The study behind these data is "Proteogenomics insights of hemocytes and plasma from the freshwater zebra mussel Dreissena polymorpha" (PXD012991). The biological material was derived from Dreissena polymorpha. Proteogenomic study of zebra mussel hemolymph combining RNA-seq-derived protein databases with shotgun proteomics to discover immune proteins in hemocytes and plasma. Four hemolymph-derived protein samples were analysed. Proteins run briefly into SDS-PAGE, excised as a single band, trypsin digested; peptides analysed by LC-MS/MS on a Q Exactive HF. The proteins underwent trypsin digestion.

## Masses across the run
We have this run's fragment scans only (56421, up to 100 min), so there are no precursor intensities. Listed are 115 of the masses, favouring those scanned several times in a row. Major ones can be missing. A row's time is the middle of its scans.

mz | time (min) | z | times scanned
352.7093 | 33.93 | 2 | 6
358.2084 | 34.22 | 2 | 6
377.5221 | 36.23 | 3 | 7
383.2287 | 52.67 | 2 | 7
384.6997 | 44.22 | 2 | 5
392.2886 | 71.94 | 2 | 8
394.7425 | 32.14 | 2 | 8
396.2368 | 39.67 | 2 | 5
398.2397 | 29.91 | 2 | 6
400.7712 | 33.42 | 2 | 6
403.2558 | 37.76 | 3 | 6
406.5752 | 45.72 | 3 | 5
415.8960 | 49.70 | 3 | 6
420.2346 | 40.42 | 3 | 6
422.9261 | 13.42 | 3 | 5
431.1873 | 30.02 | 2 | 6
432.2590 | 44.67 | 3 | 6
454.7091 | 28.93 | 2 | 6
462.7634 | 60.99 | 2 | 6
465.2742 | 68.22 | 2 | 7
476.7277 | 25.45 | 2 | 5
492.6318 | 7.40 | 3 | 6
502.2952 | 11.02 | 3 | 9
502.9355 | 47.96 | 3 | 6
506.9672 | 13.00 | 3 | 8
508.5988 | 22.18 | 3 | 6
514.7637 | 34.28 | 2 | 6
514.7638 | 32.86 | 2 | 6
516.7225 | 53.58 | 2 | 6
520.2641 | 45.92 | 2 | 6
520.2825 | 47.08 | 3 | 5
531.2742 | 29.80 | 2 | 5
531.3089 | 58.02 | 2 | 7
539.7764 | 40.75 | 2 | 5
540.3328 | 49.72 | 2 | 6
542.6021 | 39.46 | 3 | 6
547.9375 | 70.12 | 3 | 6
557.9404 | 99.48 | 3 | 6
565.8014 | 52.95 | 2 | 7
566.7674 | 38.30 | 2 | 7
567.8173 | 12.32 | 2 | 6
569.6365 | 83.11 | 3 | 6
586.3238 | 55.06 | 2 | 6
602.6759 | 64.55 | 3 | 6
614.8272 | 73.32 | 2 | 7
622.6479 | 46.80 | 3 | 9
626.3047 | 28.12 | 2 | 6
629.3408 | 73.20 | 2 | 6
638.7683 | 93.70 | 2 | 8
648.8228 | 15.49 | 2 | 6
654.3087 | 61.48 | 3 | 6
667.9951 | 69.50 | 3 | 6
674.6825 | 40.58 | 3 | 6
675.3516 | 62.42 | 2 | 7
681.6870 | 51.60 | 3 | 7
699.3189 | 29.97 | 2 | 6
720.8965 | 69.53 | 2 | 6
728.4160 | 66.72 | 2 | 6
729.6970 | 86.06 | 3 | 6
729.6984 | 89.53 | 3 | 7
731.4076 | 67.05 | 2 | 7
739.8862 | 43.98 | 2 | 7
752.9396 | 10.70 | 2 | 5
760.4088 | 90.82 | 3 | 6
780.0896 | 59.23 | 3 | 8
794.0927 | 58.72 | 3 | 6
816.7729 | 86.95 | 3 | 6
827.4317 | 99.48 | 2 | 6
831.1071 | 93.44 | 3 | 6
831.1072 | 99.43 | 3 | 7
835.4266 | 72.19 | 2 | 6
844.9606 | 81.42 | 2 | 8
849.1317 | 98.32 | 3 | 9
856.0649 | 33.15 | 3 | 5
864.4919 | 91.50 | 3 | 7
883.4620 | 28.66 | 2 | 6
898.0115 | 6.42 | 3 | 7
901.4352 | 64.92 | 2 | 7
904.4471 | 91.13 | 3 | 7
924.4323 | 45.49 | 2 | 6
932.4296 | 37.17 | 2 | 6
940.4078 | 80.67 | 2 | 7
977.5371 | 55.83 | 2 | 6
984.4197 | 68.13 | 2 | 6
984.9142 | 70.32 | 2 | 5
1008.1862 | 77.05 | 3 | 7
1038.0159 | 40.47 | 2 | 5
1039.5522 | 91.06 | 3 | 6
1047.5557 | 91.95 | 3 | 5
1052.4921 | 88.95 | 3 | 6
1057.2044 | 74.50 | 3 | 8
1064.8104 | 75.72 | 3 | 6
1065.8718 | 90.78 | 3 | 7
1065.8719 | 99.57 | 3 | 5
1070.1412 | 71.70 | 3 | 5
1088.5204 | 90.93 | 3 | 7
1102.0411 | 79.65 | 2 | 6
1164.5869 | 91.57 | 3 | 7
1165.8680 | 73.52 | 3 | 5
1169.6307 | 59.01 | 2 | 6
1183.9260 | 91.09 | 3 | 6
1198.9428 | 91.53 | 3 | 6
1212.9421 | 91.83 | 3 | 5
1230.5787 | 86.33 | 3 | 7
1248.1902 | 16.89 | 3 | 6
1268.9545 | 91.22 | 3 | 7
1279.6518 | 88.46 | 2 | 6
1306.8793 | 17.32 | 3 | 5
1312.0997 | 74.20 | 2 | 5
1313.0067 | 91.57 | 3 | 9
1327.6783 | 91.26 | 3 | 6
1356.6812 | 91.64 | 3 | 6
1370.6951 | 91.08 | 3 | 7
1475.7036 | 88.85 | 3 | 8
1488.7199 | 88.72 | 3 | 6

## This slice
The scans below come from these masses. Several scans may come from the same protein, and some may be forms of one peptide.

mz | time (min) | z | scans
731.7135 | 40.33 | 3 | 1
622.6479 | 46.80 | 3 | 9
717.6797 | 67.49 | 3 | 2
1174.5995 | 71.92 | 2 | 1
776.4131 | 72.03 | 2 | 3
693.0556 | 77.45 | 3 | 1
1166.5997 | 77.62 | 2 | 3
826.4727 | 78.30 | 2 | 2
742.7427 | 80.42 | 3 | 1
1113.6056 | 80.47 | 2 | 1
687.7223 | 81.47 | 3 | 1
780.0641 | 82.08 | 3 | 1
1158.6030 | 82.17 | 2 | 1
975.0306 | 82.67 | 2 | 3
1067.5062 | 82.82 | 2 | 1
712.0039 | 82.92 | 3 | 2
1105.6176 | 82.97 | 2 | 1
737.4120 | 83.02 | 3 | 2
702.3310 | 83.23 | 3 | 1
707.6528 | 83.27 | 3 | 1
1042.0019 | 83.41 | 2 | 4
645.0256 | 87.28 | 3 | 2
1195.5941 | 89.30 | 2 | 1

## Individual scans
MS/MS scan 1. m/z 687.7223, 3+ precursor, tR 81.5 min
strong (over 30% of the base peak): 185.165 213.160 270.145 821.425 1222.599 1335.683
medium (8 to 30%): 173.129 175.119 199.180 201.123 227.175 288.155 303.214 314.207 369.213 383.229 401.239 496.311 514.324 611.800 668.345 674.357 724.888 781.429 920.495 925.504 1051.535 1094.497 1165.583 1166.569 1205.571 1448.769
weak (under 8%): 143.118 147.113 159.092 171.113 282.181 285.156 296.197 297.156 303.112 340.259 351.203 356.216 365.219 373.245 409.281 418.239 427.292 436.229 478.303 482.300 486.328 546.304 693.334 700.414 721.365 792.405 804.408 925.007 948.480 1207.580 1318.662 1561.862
Peptide: VISSILLLGNMVFQQDRK
Confidence: very strong, 99%
Peak labels: y1 (147.113); y2 (303.214); y3 (418.239); y4 (546.304); y5 (674.357); y6 (821.425); y7 (920.495); y8 (1051.535); y9 (1165.583); y10 (1222.599); y10^2+ (611.800); y11 (1335.683); y11^2+ (668.345); y12 (1448.769); y12^2+ (724.888); y13 (1561.862); y13^2+ (781.429); y16^2+ (925.007); b2 (213.160); y10-17 (1205.571); y11-17 (1318.662); b3-18 (282.181); b4-18 (369.213); b5-18 (482.300); a2 (185.165); int(LG-28) (143.118); int(LG) (171.113); int(IS-28) (173.129); int(IL-28) (199.180); int(IS) (201.123); int(IL) (227.175); int(ISS-18) (270.145); int(LGN) (285.156); int(ISS) (288.155); int(SIL-18) (296.197); int(GNM) (303.112); int(SIL) (314.207); int(ILL) (340.259); int(ISSI) (401.239); int(SILL) (427.292); y16^2+ iso1 (925.504)

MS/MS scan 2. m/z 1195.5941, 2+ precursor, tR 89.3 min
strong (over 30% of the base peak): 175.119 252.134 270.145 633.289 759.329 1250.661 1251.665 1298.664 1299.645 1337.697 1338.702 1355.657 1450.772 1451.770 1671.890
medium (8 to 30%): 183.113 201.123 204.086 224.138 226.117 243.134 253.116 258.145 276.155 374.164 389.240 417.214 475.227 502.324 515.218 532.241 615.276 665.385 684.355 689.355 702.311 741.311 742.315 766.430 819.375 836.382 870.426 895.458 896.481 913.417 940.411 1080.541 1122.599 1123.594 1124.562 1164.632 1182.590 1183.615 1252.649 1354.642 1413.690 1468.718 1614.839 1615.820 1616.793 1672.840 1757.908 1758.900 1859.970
Peptide: [+42.0106]-INFDTSGYISGANIETYLLEK
Confidence: strong, 85%
Peak labels: y2 (276.155); y3 (389.240); y4 (502.324); y5 (665.385); y6 (766.430); y9 (1122.599); y11 (1250.661); y12 (1337.697); y13 (1450.772); y16 (1757.908); b2 (270.145); b3 (417.214); b4 (532.241); b5 (633.289); b8 (940.411); y2-18 (258.145); b2-18 (252.134); b2-17 (253.116); b4-17 (515.218); b5-18 (615.276); b6-18 (702.311); b7-18 (759.329); int(IS-18) (183.113); int(IS) (201.123); int(IE) (243.134); y9 iso1 (1123.594); y11 iso1 (1251.665); y12 iso1 (1338.702); y13 iso1 (1451.770)

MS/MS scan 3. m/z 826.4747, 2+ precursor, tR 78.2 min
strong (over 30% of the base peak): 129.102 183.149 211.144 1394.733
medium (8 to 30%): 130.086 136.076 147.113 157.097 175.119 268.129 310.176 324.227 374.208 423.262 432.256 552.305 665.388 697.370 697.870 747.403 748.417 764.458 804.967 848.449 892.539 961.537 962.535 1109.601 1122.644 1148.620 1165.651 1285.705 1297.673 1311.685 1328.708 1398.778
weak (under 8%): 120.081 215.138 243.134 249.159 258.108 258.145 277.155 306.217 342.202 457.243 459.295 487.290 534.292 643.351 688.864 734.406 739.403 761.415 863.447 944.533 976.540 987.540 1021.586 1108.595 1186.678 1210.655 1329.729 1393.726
Peptide: LPIYTEK[+43.0058]VIELYK
Confidence: weak, 50%
Other contenders: [+43.0058]-LPIYTEKVIELYK (very weak, 20%)
Localization is not certain.
Peak labels, assuming the first: y1 (147.113); y2 (310.176); y3 (423.262); y4 (552.305); y5 (665.388); y6 (764.458); y9 (1165.651); y10 (1328.708); b2 (211.144); b3 (324.227); b4 (487.290); b8 (987.540); y1-18 (129.102); y1-17 (130.086); y4-18 (534.292); y9-17 (1148.620); y10-17 (1311.685); y12-17^2+ (761.415); b3-18 (306.217); a2 (183.149); a4 (459.295); int(IE-28) (215.138); int(IE) (243.134); int(IY-28) (249.159); int(IY) (277.155); int(VIE) (342.202); int(PIY) (374.208); immonium Y (136.076)

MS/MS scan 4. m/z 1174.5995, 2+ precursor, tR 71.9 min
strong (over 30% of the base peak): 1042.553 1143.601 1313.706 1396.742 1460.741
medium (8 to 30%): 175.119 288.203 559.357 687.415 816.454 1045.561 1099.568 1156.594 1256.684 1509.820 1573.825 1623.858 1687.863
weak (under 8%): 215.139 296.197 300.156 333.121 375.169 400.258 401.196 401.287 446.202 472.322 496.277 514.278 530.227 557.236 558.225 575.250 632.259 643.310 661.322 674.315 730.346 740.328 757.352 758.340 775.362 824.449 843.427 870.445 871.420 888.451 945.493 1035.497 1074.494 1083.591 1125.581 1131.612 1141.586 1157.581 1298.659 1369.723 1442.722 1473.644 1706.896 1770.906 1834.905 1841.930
Peptide: LTVEAM[+15.9949]NIM[+15.9949]GITPEEQSALLR
Confidence: very strong, 99%
Peak labels: y1 (175.119); y2 (288.203); y3 (401.287); y4 (472.322); y5 (559.357); y6 (687.415); y7 (816.454); y8 (945.493); y9 (1042.553); y10 (1143.601); y11 (1256.684); y12 (1313.706); y13 (1460.741); y14 (1573.825); y15 (1687.863); y16 (1834.905); b2 (215.139); b6 (661.322); b7 (775.362); b8 (888.451); y10-18 (1125.581); y13-64 (1396.742); y13-18 (1442.722); y14-64 (1509.820); y16-64 (1770.906); y17-64 (1841.930); b3-18 (296.197); b5-18 (496.277); b6-18 (643.310); b7-18 (757.352); b7-17 (758.340); b8-64 (824.449); b8-18 (870.445); b8-17 (871.420); b10-18 (1074.494); b11-64 (1141.586); int(VEA) (300.156); int(AM[+15.9949]N) (333.121); int(M[+15.9949]NI) (375.169)

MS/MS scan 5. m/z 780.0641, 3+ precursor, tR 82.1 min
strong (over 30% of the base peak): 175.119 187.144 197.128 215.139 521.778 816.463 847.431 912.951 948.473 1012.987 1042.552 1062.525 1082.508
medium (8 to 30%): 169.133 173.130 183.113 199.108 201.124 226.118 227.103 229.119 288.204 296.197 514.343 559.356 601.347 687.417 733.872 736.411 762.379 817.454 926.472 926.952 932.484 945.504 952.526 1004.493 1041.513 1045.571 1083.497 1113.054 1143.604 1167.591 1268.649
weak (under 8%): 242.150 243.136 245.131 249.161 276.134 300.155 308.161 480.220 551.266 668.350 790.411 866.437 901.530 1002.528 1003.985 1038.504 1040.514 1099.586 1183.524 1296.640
Peptide: no reliable match

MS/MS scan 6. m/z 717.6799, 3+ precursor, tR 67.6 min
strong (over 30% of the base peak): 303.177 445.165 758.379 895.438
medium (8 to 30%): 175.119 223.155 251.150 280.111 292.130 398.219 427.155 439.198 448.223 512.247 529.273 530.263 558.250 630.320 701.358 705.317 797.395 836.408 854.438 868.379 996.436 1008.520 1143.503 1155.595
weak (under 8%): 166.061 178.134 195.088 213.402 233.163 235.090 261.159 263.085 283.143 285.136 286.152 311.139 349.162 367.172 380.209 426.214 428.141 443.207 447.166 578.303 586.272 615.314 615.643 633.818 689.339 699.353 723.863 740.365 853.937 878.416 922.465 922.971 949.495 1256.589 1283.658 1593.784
Peptide: C[+57.0215]FHIFYQFLHGATPEQR
Confidence: very strong, 99%
Peak labels: y1 (175.119); y2 (303.177); y4 (529.273); y5 (630.320); y6 (701.358); y7 (758.379); y8 (895.438); y8^2+ (448.223); y9 (1008.520); y10 (1155.595); y10^2+ (578.303); y11 (1283.658); y12^2+ (723.863); y13 (1593.784); y13^2+ (797.395); y14^2+ (853.937); y15^2+ (922.465); y15^3+ (615.314); b3 (445.165); b4 (558.250); b5 (705.317); b6 (868.379); b7 (996.436); b8 (1143.503); b9 (1256.589); y2-17 (286.152); y4-17 (512.247); y7-18 (740.365); y8-17 (878.416); y11-17^2+ (633.818); b3-18 (427.155); a2 (280.111); int(HG) (195.088); int(HI-28) (223.155); int(IF-28) (233.163); int(HI) (251.150); int(IF) (261.159); int(FY-28) (283.143); int(FH) (285.136); int(YQ) (292.130); int(FY) (311.139); int(HGAT) (367.172); int(FHI) (398.219); int(FYQ) (439.198); y15^3+ iso1 (615.643); y14^2+ iso1 (854.438); y15^2+ iso1 (922.971)

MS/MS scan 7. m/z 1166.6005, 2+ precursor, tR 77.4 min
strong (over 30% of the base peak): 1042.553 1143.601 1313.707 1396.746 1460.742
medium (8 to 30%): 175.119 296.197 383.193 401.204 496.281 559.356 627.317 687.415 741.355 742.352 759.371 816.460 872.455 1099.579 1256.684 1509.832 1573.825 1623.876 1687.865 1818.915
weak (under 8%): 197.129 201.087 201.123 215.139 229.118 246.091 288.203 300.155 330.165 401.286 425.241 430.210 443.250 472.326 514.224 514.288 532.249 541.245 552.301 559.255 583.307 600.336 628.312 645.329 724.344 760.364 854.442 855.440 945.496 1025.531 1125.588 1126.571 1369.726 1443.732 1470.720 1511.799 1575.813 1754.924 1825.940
Against scan 4, this peptide measures about 16.00 Da lighter. Recurring here: scan 4's y8, y9, y10, y11, y12, y13, y14 and y15. Moved by the same mass: scan 4's b6 to 645.329, b7 to 759.371, b8 to 872.455, y16 to 1818.915.
Peptide: LTVEAMNIM[+15.9949]GITPEEQSALLR
Confidence: very strong, 99%
Peak labels: y1 (175.119); y2 (288.203); y3 (401.286); y4 (472.326); y5 (559.356); y6 (687.415); y7 (816.460); y8 (945.496); y9 (1042.553); y10 (1143.601); y11 (1256.684); y12 (1313.707); y13 (1460.742); y14 (1573.825); y15 (1687.865); y16 (1818.915); b2 (215.139); b4 (443.250); b5 (514.288); b6 (645.329); b7 (759.371); b8 (872.455); y9-17 (1025.531); y10-18 (1125.588); y10-17 (1126.571); y13-64 (1396.746); y14-64 (1509.832); y15-64 (1623.876); y17-64 (1825.940); b2-18 (197.129); b3-18 (296.197); b4-18 (425.241); b5-18 (496.281); b6-18 (627.317); b7-18 (741.355); b8-18 (854.442); int(EA) (201.087); int(TV) (201.123); int(VE) (229.118); int(MN) (246.091); int(VEA) (300.155); int(TVE) (330.165); int(TVEA) (401.204); int(AMNI) (430.210)

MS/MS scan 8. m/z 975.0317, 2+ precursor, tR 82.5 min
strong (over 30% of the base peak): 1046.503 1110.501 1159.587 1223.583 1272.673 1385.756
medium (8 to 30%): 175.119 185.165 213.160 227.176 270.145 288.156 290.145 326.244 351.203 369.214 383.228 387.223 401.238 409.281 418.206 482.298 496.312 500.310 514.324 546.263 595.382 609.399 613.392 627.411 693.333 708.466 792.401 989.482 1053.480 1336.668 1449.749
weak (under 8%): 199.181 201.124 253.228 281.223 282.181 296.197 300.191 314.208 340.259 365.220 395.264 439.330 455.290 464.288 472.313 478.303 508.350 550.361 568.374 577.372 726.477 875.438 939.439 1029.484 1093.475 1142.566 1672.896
Against scan 1, the neutral mass is about 112.10 Da lighter. Recurring here: that scan's b2. Moved by the same mass: that scan's y8 to 939.439 (y7 here), y9 to 1053.480 (y8 here), y10 to 1110.501 (y9 here), y11 to 1223.583 (y10 here), y12 to 1336.668 (y11 here).
Peptide: VISSILLLGNM[+15.9949]VFQQDR
Confidence: very strong, 99%
Peak labels: y1 (175.119); y2 (290.145); y3 (418.206); y4 (546.263); y5 (693.333); y6 (792.401); y7 (939.439); y8 (1053.480); y9 (1110.501); y10 (1223.583); y11 (1336.668); y12 (1449.749); b2 (213.160); b3 (300.191); b4 (387.223); b5 (500.310); b6 (613.392); b7 (726.477); y7-64 (875.438); y8-64 (989.482); y9-64 (1046.503); y9-17 (1093.475); y10-64 (1159.587); y11-64 (1272.673); y12-64 (1385.756); y15-64 (1672.896); b3-18 (282.181); b4-18 (369.214); b5-18 (482.298); b6-18 (595.382); b7-18 (708.466); a2 (185.165); a5 (472.313); int(IL-28) (199.181); int(IS) (201.124); int(IL) (227.176); int(ISS-18) (270.145); int(ISS) (288.156); int(SIL-18) (296.197); int(SIL) (314.208); int(ILL) (340.259); int(ISSI) (401.238)

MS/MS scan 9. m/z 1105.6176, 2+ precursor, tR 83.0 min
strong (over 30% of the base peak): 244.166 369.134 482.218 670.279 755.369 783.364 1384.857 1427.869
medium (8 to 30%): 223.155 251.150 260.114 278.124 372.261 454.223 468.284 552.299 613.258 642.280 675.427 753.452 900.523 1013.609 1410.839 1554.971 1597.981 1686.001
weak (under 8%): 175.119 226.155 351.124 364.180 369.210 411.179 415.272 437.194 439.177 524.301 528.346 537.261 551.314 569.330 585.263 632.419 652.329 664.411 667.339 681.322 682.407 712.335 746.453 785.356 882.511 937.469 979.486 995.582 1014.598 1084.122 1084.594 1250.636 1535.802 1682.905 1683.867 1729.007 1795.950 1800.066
Peptide: AC[+57.0215]HLMGLPVTAVTLAFLK[+43.0058]PK
Confidence: strong, 90%
Peak labels: y2 (244.166); y3 (415.272); y4 (528.346); y5 (675.427); y6 (746.453); y13 (1427.869); y15 (1597.981); y16 (1729.007); b3 (369.134); b4 (482.218); b5 (613.258); b6 (670.279); b7 (783.364); b9 (979.486); b12 (1250.636); b15 (1535.802); b17 (1795.950); y2-18 (226.155); y13-17 (1410.839); b3-18 (351.124); b13-18^2+ (667.339); a4 (454.223); a5 (585.263); a7 (755.369); int(HL-28) (223.155); int(HL) (251.150); int(C[+57.0215]HL) (411.179); int(PVTAV) (468.284); int(PVTAVT) (569.330)

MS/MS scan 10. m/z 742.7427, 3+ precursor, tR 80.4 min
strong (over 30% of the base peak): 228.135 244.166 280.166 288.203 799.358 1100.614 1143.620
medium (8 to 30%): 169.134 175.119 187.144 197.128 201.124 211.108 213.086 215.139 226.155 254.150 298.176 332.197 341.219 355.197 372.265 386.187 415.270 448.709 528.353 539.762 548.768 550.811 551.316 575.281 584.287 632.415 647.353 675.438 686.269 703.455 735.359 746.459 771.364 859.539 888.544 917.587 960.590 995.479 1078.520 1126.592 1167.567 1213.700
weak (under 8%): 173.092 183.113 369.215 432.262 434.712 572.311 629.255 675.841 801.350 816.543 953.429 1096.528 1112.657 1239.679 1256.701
Against scan 9, this peptide measures about 15.99 Da heavier. Shared peaks include scan 9's y2, y3, y4 and y6. Moved by the same mass: scan 9's b5 to 629.255, b6 to 686.269, b7 to 799.358, b9 to 995.479.
Peptide: AC[+57.0215]HLM[+15.9949]GLPVTAVTLAFLK[+43.0058]PK
Confidence: strong, 90%
Peak labels: y2 (244.166); y3 (415.270); y4 (528.353); y6 (746.459); y7 (859.539); y8 (960.590); b5 (629.255); b6 (686.269); b7 (799.358); b8^2+ (448.709); b9 (995.479); b10 (1096.528); b10^2+ (548.768); b11 (1167.567); b11^2+ (584.287); y2-18 (226.155); b7-64 (735.359); b10-18 (1078.520); b10-18^2+ (539.762); b11-18^2+ (575.281); a7 (771.364); int(PVT-18) (280.166); int(PVT) (298.176); int(LAF) (332.197); int(PVTA) (369.215); int(FLK[+43.0058]) (432.262)

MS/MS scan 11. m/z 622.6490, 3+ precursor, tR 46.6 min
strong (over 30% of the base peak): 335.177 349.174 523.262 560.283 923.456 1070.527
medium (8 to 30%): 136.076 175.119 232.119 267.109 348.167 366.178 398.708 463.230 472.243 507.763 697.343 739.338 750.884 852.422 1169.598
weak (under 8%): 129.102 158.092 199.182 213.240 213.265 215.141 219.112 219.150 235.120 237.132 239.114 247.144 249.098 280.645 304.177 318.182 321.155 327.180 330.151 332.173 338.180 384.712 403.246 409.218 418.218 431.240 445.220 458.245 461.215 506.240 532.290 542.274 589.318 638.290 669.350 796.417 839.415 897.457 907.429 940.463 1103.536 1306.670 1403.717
Peptide: HEVPPHVFAITDNAYR
Confidence: very strong, 99%
Peak labels: y1 (175.119); y2 (338.180); y3 (409.218); y4 (523.262); y5 (638.290); y6 (739.338); y7 (852.422); y8 (923.456); y9 (1070.527); y10 (1169.598); y12 (1403.717); y13^2+ (750.884); b2 (267.109); b3 (366.178); b4 (463.230); b4^2+ (232.119); b5 (560.283); b5^2+ (280.645); b6 (697.343); b6^2+ (349.174); b7 (796.417); b7^2+ (398.708); b8^2+ (472.243); b9^2+ (507.763); y1-17 (158.092); y2-17 (321.155); y4-17 (506.240); b2-18 (249.098); b3-18 (348.167); b4-18 (445.220); b5-18 (542.274); a2 (239.114); a5 (532.290); a6 (669.350); int(IT) (215.141); int(FA) (219.112); int(VF-28) (219.150); int(PH) (235.120); int(VF) (247.144); int(VFA) (318.182); int(PPH) (332.173); int(VPPH) (431.240); immonium Y (136.076)

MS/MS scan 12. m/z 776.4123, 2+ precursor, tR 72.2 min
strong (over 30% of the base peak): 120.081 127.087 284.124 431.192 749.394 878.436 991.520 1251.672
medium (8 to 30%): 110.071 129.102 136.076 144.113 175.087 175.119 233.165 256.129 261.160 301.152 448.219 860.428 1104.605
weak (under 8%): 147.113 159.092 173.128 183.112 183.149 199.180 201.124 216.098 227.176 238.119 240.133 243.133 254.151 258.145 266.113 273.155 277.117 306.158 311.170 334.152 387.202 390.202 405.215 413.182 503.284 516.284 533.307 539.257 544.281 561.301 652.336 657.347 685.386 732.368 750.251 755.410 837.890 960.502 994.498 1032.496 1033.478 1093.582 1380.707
Peptide: K[+43.0058]EFLIEPISNYR
Confidence: strong, 90%
Peak labels: y1 (175.119); y4 (539.257); y5 (652.336); y6 (749.394); y7 (878.436); y8 (991.520); y9 (1104.605); y10 (1251.672); y11 (1380.707); b2 (301.152); b3 (448.219); b4 (561.301); y6-17 (732.368); y7-18 (860.428); b2-17 (284.124); b3-17 (431.192); b4-17 (544.281); a1 (144.113); a2 (273.155); a4 (533.307); int(IS-28) (173.128); int(IS-18) (183.112); int(LI-28) (199.180); int(IS) (201.124); int(LI) (227.176); int(FL-28) (233.165); int(IE) (243.133); int(FL) (261.160); int(EF) (277.117); int(EFL) (390.202); int(EFLI) (503.284); immonium F (120.081); immonium Y (136.076)

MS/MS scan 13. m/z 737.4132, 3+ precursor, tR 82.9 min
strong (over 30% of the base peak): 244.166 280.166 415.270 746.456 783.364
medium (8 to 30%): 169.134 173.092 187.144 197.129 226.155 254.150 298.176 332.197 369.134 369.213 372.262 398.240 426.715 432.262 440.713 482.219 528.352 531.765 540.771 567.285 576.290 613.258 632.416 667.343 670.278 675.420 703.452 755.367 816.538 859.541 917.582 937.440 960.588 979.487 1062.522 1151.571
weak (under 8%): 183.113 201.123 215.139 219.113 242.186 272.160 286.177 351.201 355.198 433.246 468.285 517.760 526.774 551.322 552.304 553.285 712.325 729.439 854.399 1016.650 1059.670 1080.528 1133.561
Same neutral mass as scan 9, at another charge and at about the same time. Recurring here: that scan's b6, b7, b9, y2, y3, y4, y5 and y6.
Peptide: AC[+57.0215]HLMGLPVTAVTLAFLK[+43.0058]PK
Confidence: strong, 90%
Peak labels: y2 (244.166); y3 (415.270); y4 (528.352); y5 (675.420); y6 (746.456); y7 (859.541); y8 (960.588); b3 (369.134); b4 (482.219); b5 (613.258); b6 (670.278); b7 (783.364); b8^2+ (440.713); b9 (979.487); b10 (1080.528); b10^2+ (540.771); b11 (1151.571); b11^2+ (576.290); y2-18 (226.155); y3-17 (398.240); b10-18 (1062.522); b10-18^2+ (531.765); b11-18 (1133.561); b11-18^2+ (567.285); b13-18^2+ (667.343); a7 (755.367); int(PV-28) (169.134); int(TA) (173.092); int(VT-18) (183.113); int(TL-28) (187.144); int(PV) (197.129); int(VT) (201.123); int(TL) (215.139); int(AF) (219.113); int(VTA-18) (254.150); int(VTA) (272.160); int(PVT-18) (280.166); int(TLA) (286.177); int(PVT) (298.176); int(LAF) (332.197); int(PVTA) (369.213); int(FLK[+43.0058]) (432.262); int(TLAF) (433.246); int(PVTAV) (468.285)

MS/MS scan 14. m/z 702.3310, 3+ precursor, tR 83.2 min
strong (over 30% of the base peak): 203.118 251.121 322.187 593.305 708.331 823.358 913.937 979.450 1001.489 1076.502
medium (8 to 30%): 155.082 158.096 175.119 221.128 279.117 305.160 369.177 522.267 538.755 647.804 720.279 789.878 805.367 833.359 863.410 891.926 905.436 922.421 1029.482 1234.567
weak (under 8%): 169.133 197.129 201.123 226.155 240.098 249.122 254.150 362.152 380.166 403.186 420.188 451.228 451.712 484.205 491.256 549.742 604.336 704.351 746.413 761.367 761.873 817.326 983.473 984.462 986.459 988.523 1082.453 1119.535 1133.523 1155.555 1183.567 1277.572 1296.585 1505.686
Peptide: no reliable match

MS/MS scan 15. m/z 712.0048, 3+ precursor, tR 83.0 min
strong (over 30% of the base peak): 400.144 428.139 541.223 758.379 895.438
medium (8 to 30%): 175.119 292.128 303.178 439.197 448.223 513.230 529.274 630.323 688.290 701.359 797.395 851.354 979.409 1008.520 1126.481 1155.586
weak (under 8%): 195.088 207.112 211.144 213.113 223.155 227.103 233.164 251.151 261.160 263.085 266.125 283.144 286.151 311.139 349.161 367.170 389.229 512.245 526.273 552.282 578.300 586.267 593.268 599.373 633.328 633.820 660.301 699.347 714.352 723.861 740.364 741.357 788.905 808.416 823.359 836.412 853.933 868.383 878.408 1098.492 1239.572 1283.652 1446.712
Relative to scan 6, the neutral mass is about 17.03 Da lighter. The peaks in common include that scan's y8^2+, y9, y10, y10^2+, y11, y12^2+, y13^2+ and y14^2+. Moved by the same mass: scan 6's b3 to 428.139, b4 to 541.223, b5 to 688.290, b6 to 851.354, b7 to 979.409.
Peptide: C[+39.9949]FHIFYQFLHGATPEQR
Confidence: moderate, 70%
Peak labels: y1 (175.119); y2 (303.178); y4 (529.274); y5 (630.323); y6 (701.359); y7 (758.379); y8 (895.438); y8^2+ (448.223); y9 (1008.520); y10 (1155.586); y10^2+ (578.300); y11 (1283.652); y12 (1446.712); y12^2+ (723.861); y13^2+ (797.395); y14^2+ (853.933); b3 (428.139); b4 (541.223); b5 (688.290); b6 (851.354); b7 (979.409); b8 (1126.481); b9 (1239.572); y2-17 (286.151); y4-17 (512.245); y7-18 (740.364); y7-17 (741.357); y8-17 (878.408); y11-18^2+ (633.328); y11-17^2+ (633.820); a2 (263.085); a3 (400.144); a4 (513.230); a5 (660.301); a6 (823.359); a8 (1098.492); int(HG) (195.088); int(HI-28) (223.155); int(PE) (227.103); int(IF-28) (233.164); int(HI) (251.151); int(IF) (261.160); int(HGA) (266.125); int(FY-28) (283.144); int(YQ) (292.128); int(FY) (311.139); int(HGAT) (367.170); int(FYQ) (439.197); int(IFYQ) (552.282); int(FYQF) (586.267)

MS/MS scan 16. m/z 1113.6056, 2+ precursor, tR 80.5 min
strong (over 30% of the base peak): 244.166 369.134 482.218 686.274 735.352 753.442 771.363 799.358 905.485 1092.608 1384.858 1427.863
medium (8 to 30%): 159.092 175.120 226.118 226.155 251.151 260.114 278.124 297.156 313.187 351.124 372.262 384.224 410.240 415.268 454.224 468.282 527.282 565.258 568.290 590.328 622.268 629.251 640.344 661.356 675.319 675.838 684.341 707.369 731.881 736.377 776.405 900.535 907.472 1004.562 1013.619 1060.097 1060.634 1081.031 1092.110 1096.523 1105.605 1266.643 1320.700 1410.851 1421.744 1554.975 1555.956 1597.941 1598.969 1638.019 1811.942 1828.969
The same neutral mass as scan 10, at another charge and at about the same time. The peaks in common include scan 10's b5, b6, b7, b10, y2 and y3.
Peptide: AC[+57.0215]HLM[+15.9949]GLPVTAVTLAFLK[+43.0058]PK
Confidence: strong, 90%
Peak labels: y2 (244.166); y3 (415.268); y13 (1427.863); b3 (369.134); b4 (482.218); b5 (629.251); b6 (686.274); b7 (799.358); b10 (1096.523); b12 (1266.643); b13^2+ (684.341); b15^2+ (776.405); b17 (1811.942); y2-18 (226.155); y13-17 (1410.851); b3-18 (351.124); b5-64 (565.258); b14-18^2+ (731.881); a4 (454.224); a7 (771.363); int(PVTAV) (468.282)

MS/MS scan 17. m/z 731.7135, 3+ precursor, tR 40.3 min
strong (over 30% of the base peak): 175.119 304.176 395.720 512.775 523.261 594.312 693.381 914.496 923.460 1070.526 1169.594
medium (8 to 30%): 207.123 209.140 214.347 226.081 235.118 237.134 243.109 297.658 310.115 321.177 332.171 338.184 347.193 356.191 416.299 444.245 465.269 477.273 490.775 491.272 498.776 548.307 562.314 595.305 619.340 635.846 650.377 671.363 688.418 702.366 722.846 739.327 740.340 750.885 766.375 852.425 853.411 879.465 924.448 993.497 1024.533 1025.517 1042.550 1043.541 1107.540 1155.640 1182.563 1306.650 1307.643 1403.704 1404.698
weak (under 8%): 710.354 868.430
Compared with scan 11, the neutral mass is about 327.19 Da heavier. The peaks in common include scan 11's y4, y6, y7, y8, y9, y10, y12 and y13^2+. Shifted by that mass, divided by the ion's charge: scan 11's b2 to 594.312 (b4 here), b3 to 693.381 (b5 here), b4^2+ to 395.720 (b6^2+ here), b5^2+ to 444.245 (b7^2+ here), b6 to 1024.533 (b8 here).
Peptide: K[+43.0058]RHEVPPHVFAITDNAYR
Confidence: moderate, 80%
Other contenders: [+43.0058]-KRHEVPPHVFAITDNAYR (very weak, 10%)
Localization is not certain.
Peak labels, assuming the first: y1 (175.119); y2 (338.184); y4 (523.261); y6 (739.327); y7 (852.425); y8 (923.460); y9 (1070.526); y10 (1169.594); y11 (1306.650); y12 (1403.704); y12^2+ (702.366); y13^2+ (750.885); b3 (465.269); b4 (594.312); b4^2+ (297.658); b5 (693.381); b5^2+ (347.193); b6^2+ (395.720); b7^2+ (444.245); b8 (1024.533); b8^2+ (512.775); b9^2+ (562.314); b10^2+ (635.846); b11^2+ (671.363); int(PH-28) (207.123); int(HV-28) (209.140); int(PH) (235.118); int(HV) (237.134); int(PPH) (332.171); y11 iso1 (1307.643); y12 iso1 (1404.698)

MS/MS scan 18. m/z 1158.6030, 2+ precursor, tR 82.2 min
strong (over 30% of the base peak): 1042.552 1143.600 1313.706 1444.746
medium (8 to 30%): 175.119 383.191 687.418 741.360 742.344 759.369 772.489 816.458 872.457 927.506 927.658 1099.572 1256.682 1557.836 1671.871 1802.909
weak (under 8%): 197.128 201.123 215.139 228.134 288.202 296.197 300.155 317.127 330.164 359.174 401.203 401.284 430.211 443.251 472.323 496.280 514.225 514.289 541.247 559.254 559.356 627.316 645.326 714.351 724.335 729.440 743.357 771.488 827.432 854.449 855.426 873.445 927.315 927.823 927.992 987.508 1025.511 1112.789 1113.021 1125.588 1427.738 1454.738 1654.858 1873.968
Compared with scan 7, this peptide measures about 15.99 Da lighter. Shared peaks include that scan's y4, y5, y6, y7, y9, y10, y11 and y12. Moved by the same mass: scan 7's y13 to 1444.746, y14 to 1557.836, y15 to 1671.871, y16 to 1802.909.
Peptide: LTVEAMNIMGITPEEQSALLR
Confidence: very strong, 99%
Peak labels: y1 (175.119); y2 (288.202); y3 (401.284); y4 (472.323); y5 (559.356); y6 (687.418); y7 (816.458); y9 (1042.552); y10 (1143.600); y11 (1256.682); y12 (1313.706); y13 (1444.746); y14 (1557.836); y15 (1671.871); y16 (1802.909); b2 (215.139); b4 (443.251); b5 (514.289); b6 (645.326); b7 (759.369); b8 (872.457); y10-18 (1125.588); y15-17 (1654.858); y15-18^2+ (827.432); b2-18 (197.128); b3-18 (296.197); b5-18 (496.280); b6-18 (627.316); b7-18 (741.360); b7-17 (742.344); b8-18 (854.449); b8-17 (855.426); int(TV) (201.123); int(NI) (228.134); int(VEA) (300.155); int(AMN) (317.127); int(TVE) (330.164); int(MNI) (359.174); int(TVEA) (401.203); int(AMNI) (430.211)

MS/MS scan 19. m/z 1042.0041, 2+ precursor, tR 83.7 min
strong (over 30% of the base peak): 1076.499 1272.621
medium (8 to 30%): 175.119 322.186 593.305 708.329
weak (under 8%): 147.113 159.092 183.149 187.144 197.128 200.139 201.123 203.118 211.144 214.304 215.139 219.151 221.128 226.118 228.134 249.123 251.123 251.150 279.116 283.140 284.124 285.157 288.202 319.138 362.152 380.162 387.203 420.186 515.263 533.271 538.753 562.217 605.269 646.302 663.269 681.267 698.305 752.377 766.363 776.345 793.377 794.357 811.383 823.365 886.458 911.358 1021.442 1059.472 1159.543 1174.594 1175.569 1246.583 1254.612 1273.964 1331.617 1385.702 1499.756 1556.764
Peptide: FMTFGNIPVPGVDDAAEFR
Confidence: very strong, 99%
Peak labels: y1 (175.119); y2 (322.186); y5 (593.305); y6 (708.329); y7 (823.365); y10 (1076.499); y10^2+ (538.753); y11 (1175.569); y12 (1272.621); y13 (1385.702); y14 (1499.756); y15 (1556.764); b2 (279.116); b3 (380.162); b6 (698.305); b7 (811.383); y10-17 (1059.472); y12-18 (1254.612); b3-18 (362.152); b6-17 (681.267); b7-18 (793.377); b7-17 (794.357); a2 (251.123); int(IP-28) (183.149); int(PV) (197.128); int(NI-28) (200.139); int(IP) (211.144); int(TF-28) (221.128); int(NI) (228.134); int(TF) (249.123); int(GNI) (285.157); int(FGN) (319.138); int(TFGN) (420.186)

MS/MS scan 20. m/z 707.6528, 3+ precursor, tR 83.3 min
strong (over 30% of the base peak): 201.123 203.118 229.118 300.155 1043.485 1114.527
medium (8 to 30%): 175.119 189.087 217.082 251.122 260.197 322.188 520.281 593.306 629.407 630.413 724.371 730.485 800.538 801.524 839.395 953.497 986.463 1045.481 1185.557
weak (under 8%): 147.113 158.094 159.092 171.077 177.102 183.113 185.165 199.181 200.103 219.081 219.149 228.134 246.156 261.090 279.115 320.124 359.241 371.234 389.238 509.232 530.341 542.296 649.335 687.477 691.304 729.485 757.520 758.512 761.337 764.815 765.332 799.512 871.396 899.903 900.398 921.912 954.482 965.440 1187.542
Peptide: FMTFGNIPVPGVDDAAEFR and a calcium ion in place of two protons (+37.947 Da), position not fixed by the fragments
Confidence: weak, 40%
Peak labels: y1 (175.119); y2 (322.188); y5 (593.306); y16^2+ (871.396); y17^2+ (921.912); b2 (279.115); y1-17 (158.094); y6-17 (691.304); a2 (251.122)

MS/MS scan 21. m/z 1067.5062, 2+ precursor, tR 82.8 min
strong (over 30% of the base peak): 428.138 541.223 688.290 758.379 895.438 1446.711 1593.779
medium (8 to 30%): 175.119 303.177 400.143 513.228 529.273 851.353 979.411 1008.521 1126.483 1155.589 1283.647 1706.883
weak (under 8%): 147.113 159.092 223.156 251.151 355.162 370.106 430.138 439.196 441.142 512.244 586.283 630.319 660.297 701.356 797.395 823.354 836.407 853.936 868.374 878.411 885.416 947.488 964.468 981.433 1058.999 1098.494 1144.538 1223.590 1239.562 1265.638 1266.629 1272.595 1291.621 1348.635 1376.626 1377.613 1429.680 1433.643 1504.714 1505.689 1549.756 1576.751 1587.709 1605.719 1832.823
Compared with scan 6, this peptide measures about 17.02 Da lighter. Shared peaks include scan 6's y7, y8, y9, y10, y11, y13, y13^2+ and y14^2+. Moved by the same mass: that scan's b3 to 428.138, b4 to 541.223, b5 to 688.290, b6 to 851.353, b7 to 979.411.
Peptide: C[+39.9949]FHIFYQFLHGATPEQR
Confidence: moderate, 70%
Peak labels: y1 (175.119); y2 (303.177); y4 (529.273); y5 (630.319); y6 (701.356); y7 (758.379); y8 (895.438); y9 (1008.521); y10 (1155.589); y11 (1283.647); y12 (1446.711); y13 (1593.779); y13^2+ (797.395); y14^2+ (853.936); b3 (428.138); b4 (541.223); b5 (688.290); b6 (851.353); b7 (979.411); b8 (1126.483); b9 (1239.562); b10 (1376.626); b11 (1433.643); b13 (1605.719); y4-17 (512.244); y8-17 (878.411); y11-18 (1265.638); y11-17 (1266.629); y12-17 (1429.680); y13-17 (1576.751); b13-18 (1587.709); a3 (400.143); a4 (513.228); a5 (660.297); a6 (823.354); a10 (1348.635); int(HI-28) (223.156); int(HI) (251.151); int(PEQ) (355.162); int(FYQ) (439.196)

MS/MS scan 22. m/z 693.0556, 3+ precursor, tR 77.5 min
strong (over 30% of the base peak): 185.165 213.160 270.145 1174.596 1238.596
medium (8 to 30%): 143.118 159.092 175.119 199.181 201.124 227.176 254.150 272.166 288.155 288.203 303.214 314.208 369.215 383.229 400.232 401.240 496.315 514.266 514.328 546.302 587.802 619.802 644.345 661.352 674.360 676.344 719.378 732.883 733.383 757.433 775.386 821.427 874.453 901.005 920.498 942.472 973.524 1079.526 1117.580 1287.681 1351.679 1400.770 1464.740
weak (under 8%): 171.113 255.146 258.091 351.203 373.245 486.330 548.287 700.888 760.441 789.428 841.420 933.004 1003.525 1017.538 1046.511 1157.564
Against scan 1, this peptide measures about 16.00 Da heavier. Recurring here: scan 1's b2, y2, y4, y5, y6 and y7. Shifted by that mass, divided by the ion's charge: that scan's y10 to 1238.596, y10^2+ to 619.802, y11 to 1351.679, y11^2+ to 676.344, y12^2+ to 732.883.
Peptide: VISSILLLGNM[+15.9949]VFQQDRK
Confidence: very strong, 99%
Peak labels: y2 (303.214); y4 (546.302); y5 (674.360); y6 (821.427); y7 (920.498); y10 (1238.596); y10^2+ (619.802); y11 (1351.679); y11^2+ (676.344); y12^2+ (732.883); y13^2+ (789.428); y16^2+ (933.004); b2 (213.160); y3-18 (400.232); y9-64 (1117.580); y10-64 (1174.596); y10-64^2+ (587.802); y11-64 (1287.681); y11-64^2+ (644.345); y12-64 (1400.770); y12-64^2+ (700.888); y13-64^2+ (757.433); y16-64^2+ (901.005); b4-18 (369.215); a2 (185.165); int(ISS-18) (270.145); int(ISS) (288.155); int(SIL) (314.208); int(ISSI) (401.240); y12^2+ iso1 (733.383)

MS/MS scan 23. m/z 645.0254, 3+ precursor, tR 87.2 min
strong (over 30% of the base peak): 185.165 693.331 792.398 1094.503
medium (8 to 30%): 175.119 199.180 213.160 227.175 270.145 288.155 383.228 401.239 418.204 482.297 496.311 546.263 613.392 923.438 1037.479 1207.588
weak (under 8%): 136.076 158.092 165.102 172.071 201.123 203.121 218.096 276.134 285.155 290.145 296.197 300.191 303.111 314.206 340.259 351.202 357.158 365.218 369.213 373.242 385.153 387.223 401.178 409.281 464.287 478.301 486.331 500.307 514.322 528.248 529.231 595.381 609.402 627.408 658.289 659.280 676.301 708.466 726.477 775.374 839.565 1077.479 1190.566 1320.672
Relative to scan 8, the neutral mass is about 15.99 Da lighter. Recurring here: scan 8's b6, b7, y1, y2, y3, y4, y5 and y6. Shifted by that mass: that scan's y7 to 923.438, y8 to 1037.479, y9 to 1094.503, y10 to 1207.588, y11 to 1320.672.
Peptide: VISSILLLGNMVFQQDR
Confidence: very strong, 99%
Peak labels: y1 (175.119); y2 (290.145); y3 (418.204); y4 (546.263); y5 (693.331); y6 (792.398); y7 (923.438); y8 (1037.479); y9 (1094.503); y10 (1207.588); y11 (1320.672); b2 (213.160); b3 (300.191); b4 (387.223); b5 (500.307); b6 (613.392); b7 (726.477); b8 (839.565); y1-17 (158.092); y3-17 (401.178); y4-18 (528.248); y4-17 (529.231); y5-17 (676.301); y6-17 (775.374); y9-17 (1077.479); y10-17 (1190.566); b4-18 (369.213); b5-18 (482.297); b6-18 (595.381); b7-18 (708.466); a2 (185.165); int(GN) (172.071); int(IL-28) (199.180); int(IS) (201.123); int(IL) (227.175); int(ISS-18) (270.145); int(FQ) (276.134); int(LGN) (285.155); int(ISS) (288.155); int(SIL-18) (296.197); int(GNM) (303.111); int(SIL) (314.206); int(ILL) (340.259); int(ISSI) (401.239)

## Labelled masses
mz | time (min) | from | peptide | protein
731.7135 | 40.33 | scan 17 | K[+43.0058]RHEVPPHVFAITDNAYR (site uncertain) | Myosin motor domain-containing protein (A0A9D4RDQ0)
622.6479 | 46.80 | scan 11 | HEVPPHVFAITDNAYR | Myosin motor domain-containing protein (A0A9D4RDQ0)
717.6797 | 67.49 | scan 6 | C[+57.0215]FHIFYQFLHGATPEQR | Myosin motor domain-containing protein (A0A9D4RDQ0)
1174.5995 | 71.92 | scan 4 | LTVEAM[+15.9949]NIM[+15.9949]GITPEEQSALLR | Myosin motor domain-containing protein (A0A9D4RDQ0)
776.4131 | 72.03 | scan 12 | K[+43.0058]EFLIEPISNYR | Myosin motor domain-containing protein (A0A9D4RDQ0)
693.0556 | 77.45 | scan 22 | VISSILLLGNM[+15.9949]VFQQDRK | Myosin motor domain-containing protein (A0A9D4RDQ0)
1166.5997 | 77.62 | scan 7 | LTVEAMNIM[+15.9949]GITPEEQSALLR | Myosin motor domain-containing protein (A0A9D4RDQ0)
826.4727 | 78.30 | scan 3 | LPIYTEK[+43.0058]VIELYK (uncertain) | Myosin motor domain-containing protein (A0A9D4RDQ0), if the peptide is right
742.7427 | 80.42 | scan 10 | AC[+57.0215]HLM[+15.9949]GLPVTAVTLAFLK[+43.0058]PK | Myosin motor domain-containing protein (A0A9D4RDQ0)
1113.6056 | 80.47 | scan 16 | AC[+57.0215]HLM[+15.9949]GLPVTAVTLAFLK[+43.0058]PK | Myosin motor domain-containing protein (A0A9D4RDQ0)
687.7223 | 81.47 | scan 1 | VISSILLLGNMVFQQDRK | Myosin motor domain-containing protein (A0A9D4RDQ0)
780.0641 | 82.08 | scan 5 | unknown | -
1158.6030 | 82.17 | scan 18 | LTVEAMNIMGITPEEQSALLR | Myosin motor domain-containing protein (A0A9D4RDQ0)
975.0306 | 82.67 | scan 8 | VISSILLLGNM[+15.9949]VFQQDR | Myosin motor domain-containing protein (A0A9D4RDQ0)
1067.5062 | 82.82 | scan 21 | C[+39.9949]FHIFYQFLHGATPEQR (uncertain) | Myosin motor domain-containing protein (A0A9D4RDQ0), if the peptide is right
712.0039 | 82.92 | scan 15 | C[+39.9949]FHIFYQFLHGATPEQR (uncertain) | Myosin motor domain-containing protein (A0A9D4RDQ0), if the peptide is right
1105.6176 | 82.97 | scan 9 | AC[+57.0215]HLMGLPVTAVTLAFLK[+43.0058]PK | Myosin motor domain-containing protein (A0A9D4RDQ0)
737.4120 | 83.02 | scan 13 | AC[+57.0215]HLMGLPVTAVTLAFLK[+43.0058]PK | Myosin motor domain-containing protein (A0A9D4RDQ0)
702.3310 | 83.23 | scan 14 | unknown | -
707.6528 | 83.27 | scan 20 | FMTFGNIPVPGVDDAAEFR and a calcium ion in place of two protons (+37.947 Da), position not fixed by the fragments (only a guess) | Myosin motor domain-containing protein (A0A9D4RDQ0), if the peptide is right
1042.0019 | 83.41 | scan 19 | FMTFGNIPVPGVDDAAEFR | Myosin motor domain-containing protein (A0A9D4RDQ0)
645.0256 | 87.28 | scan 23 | VISSILLLGNMVFQQDR | Myosin motor domain-containing protein (A0A9D4RDQ0)
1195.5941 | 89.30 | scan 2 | [+42.0106]-INFDTSGYISGANIETYLLEK | Myosin motor domain-containing protein (A0A9D4RDQ0)

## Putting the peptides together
- Scans 1, 2, 4, 6, 7, 8, 9, 10, 11, 12, 13, 16, 17, 18, 19, 22 and 23: 10 peptides of Myosin motor domain-containing protein (DPMN_026642, A0A9D4RDQ0). These scans cover residues 31-48, 149-169, 181-267 and 282-301 of its 1856 residues. Scans 3, 15, 20 and 21 may belong here too.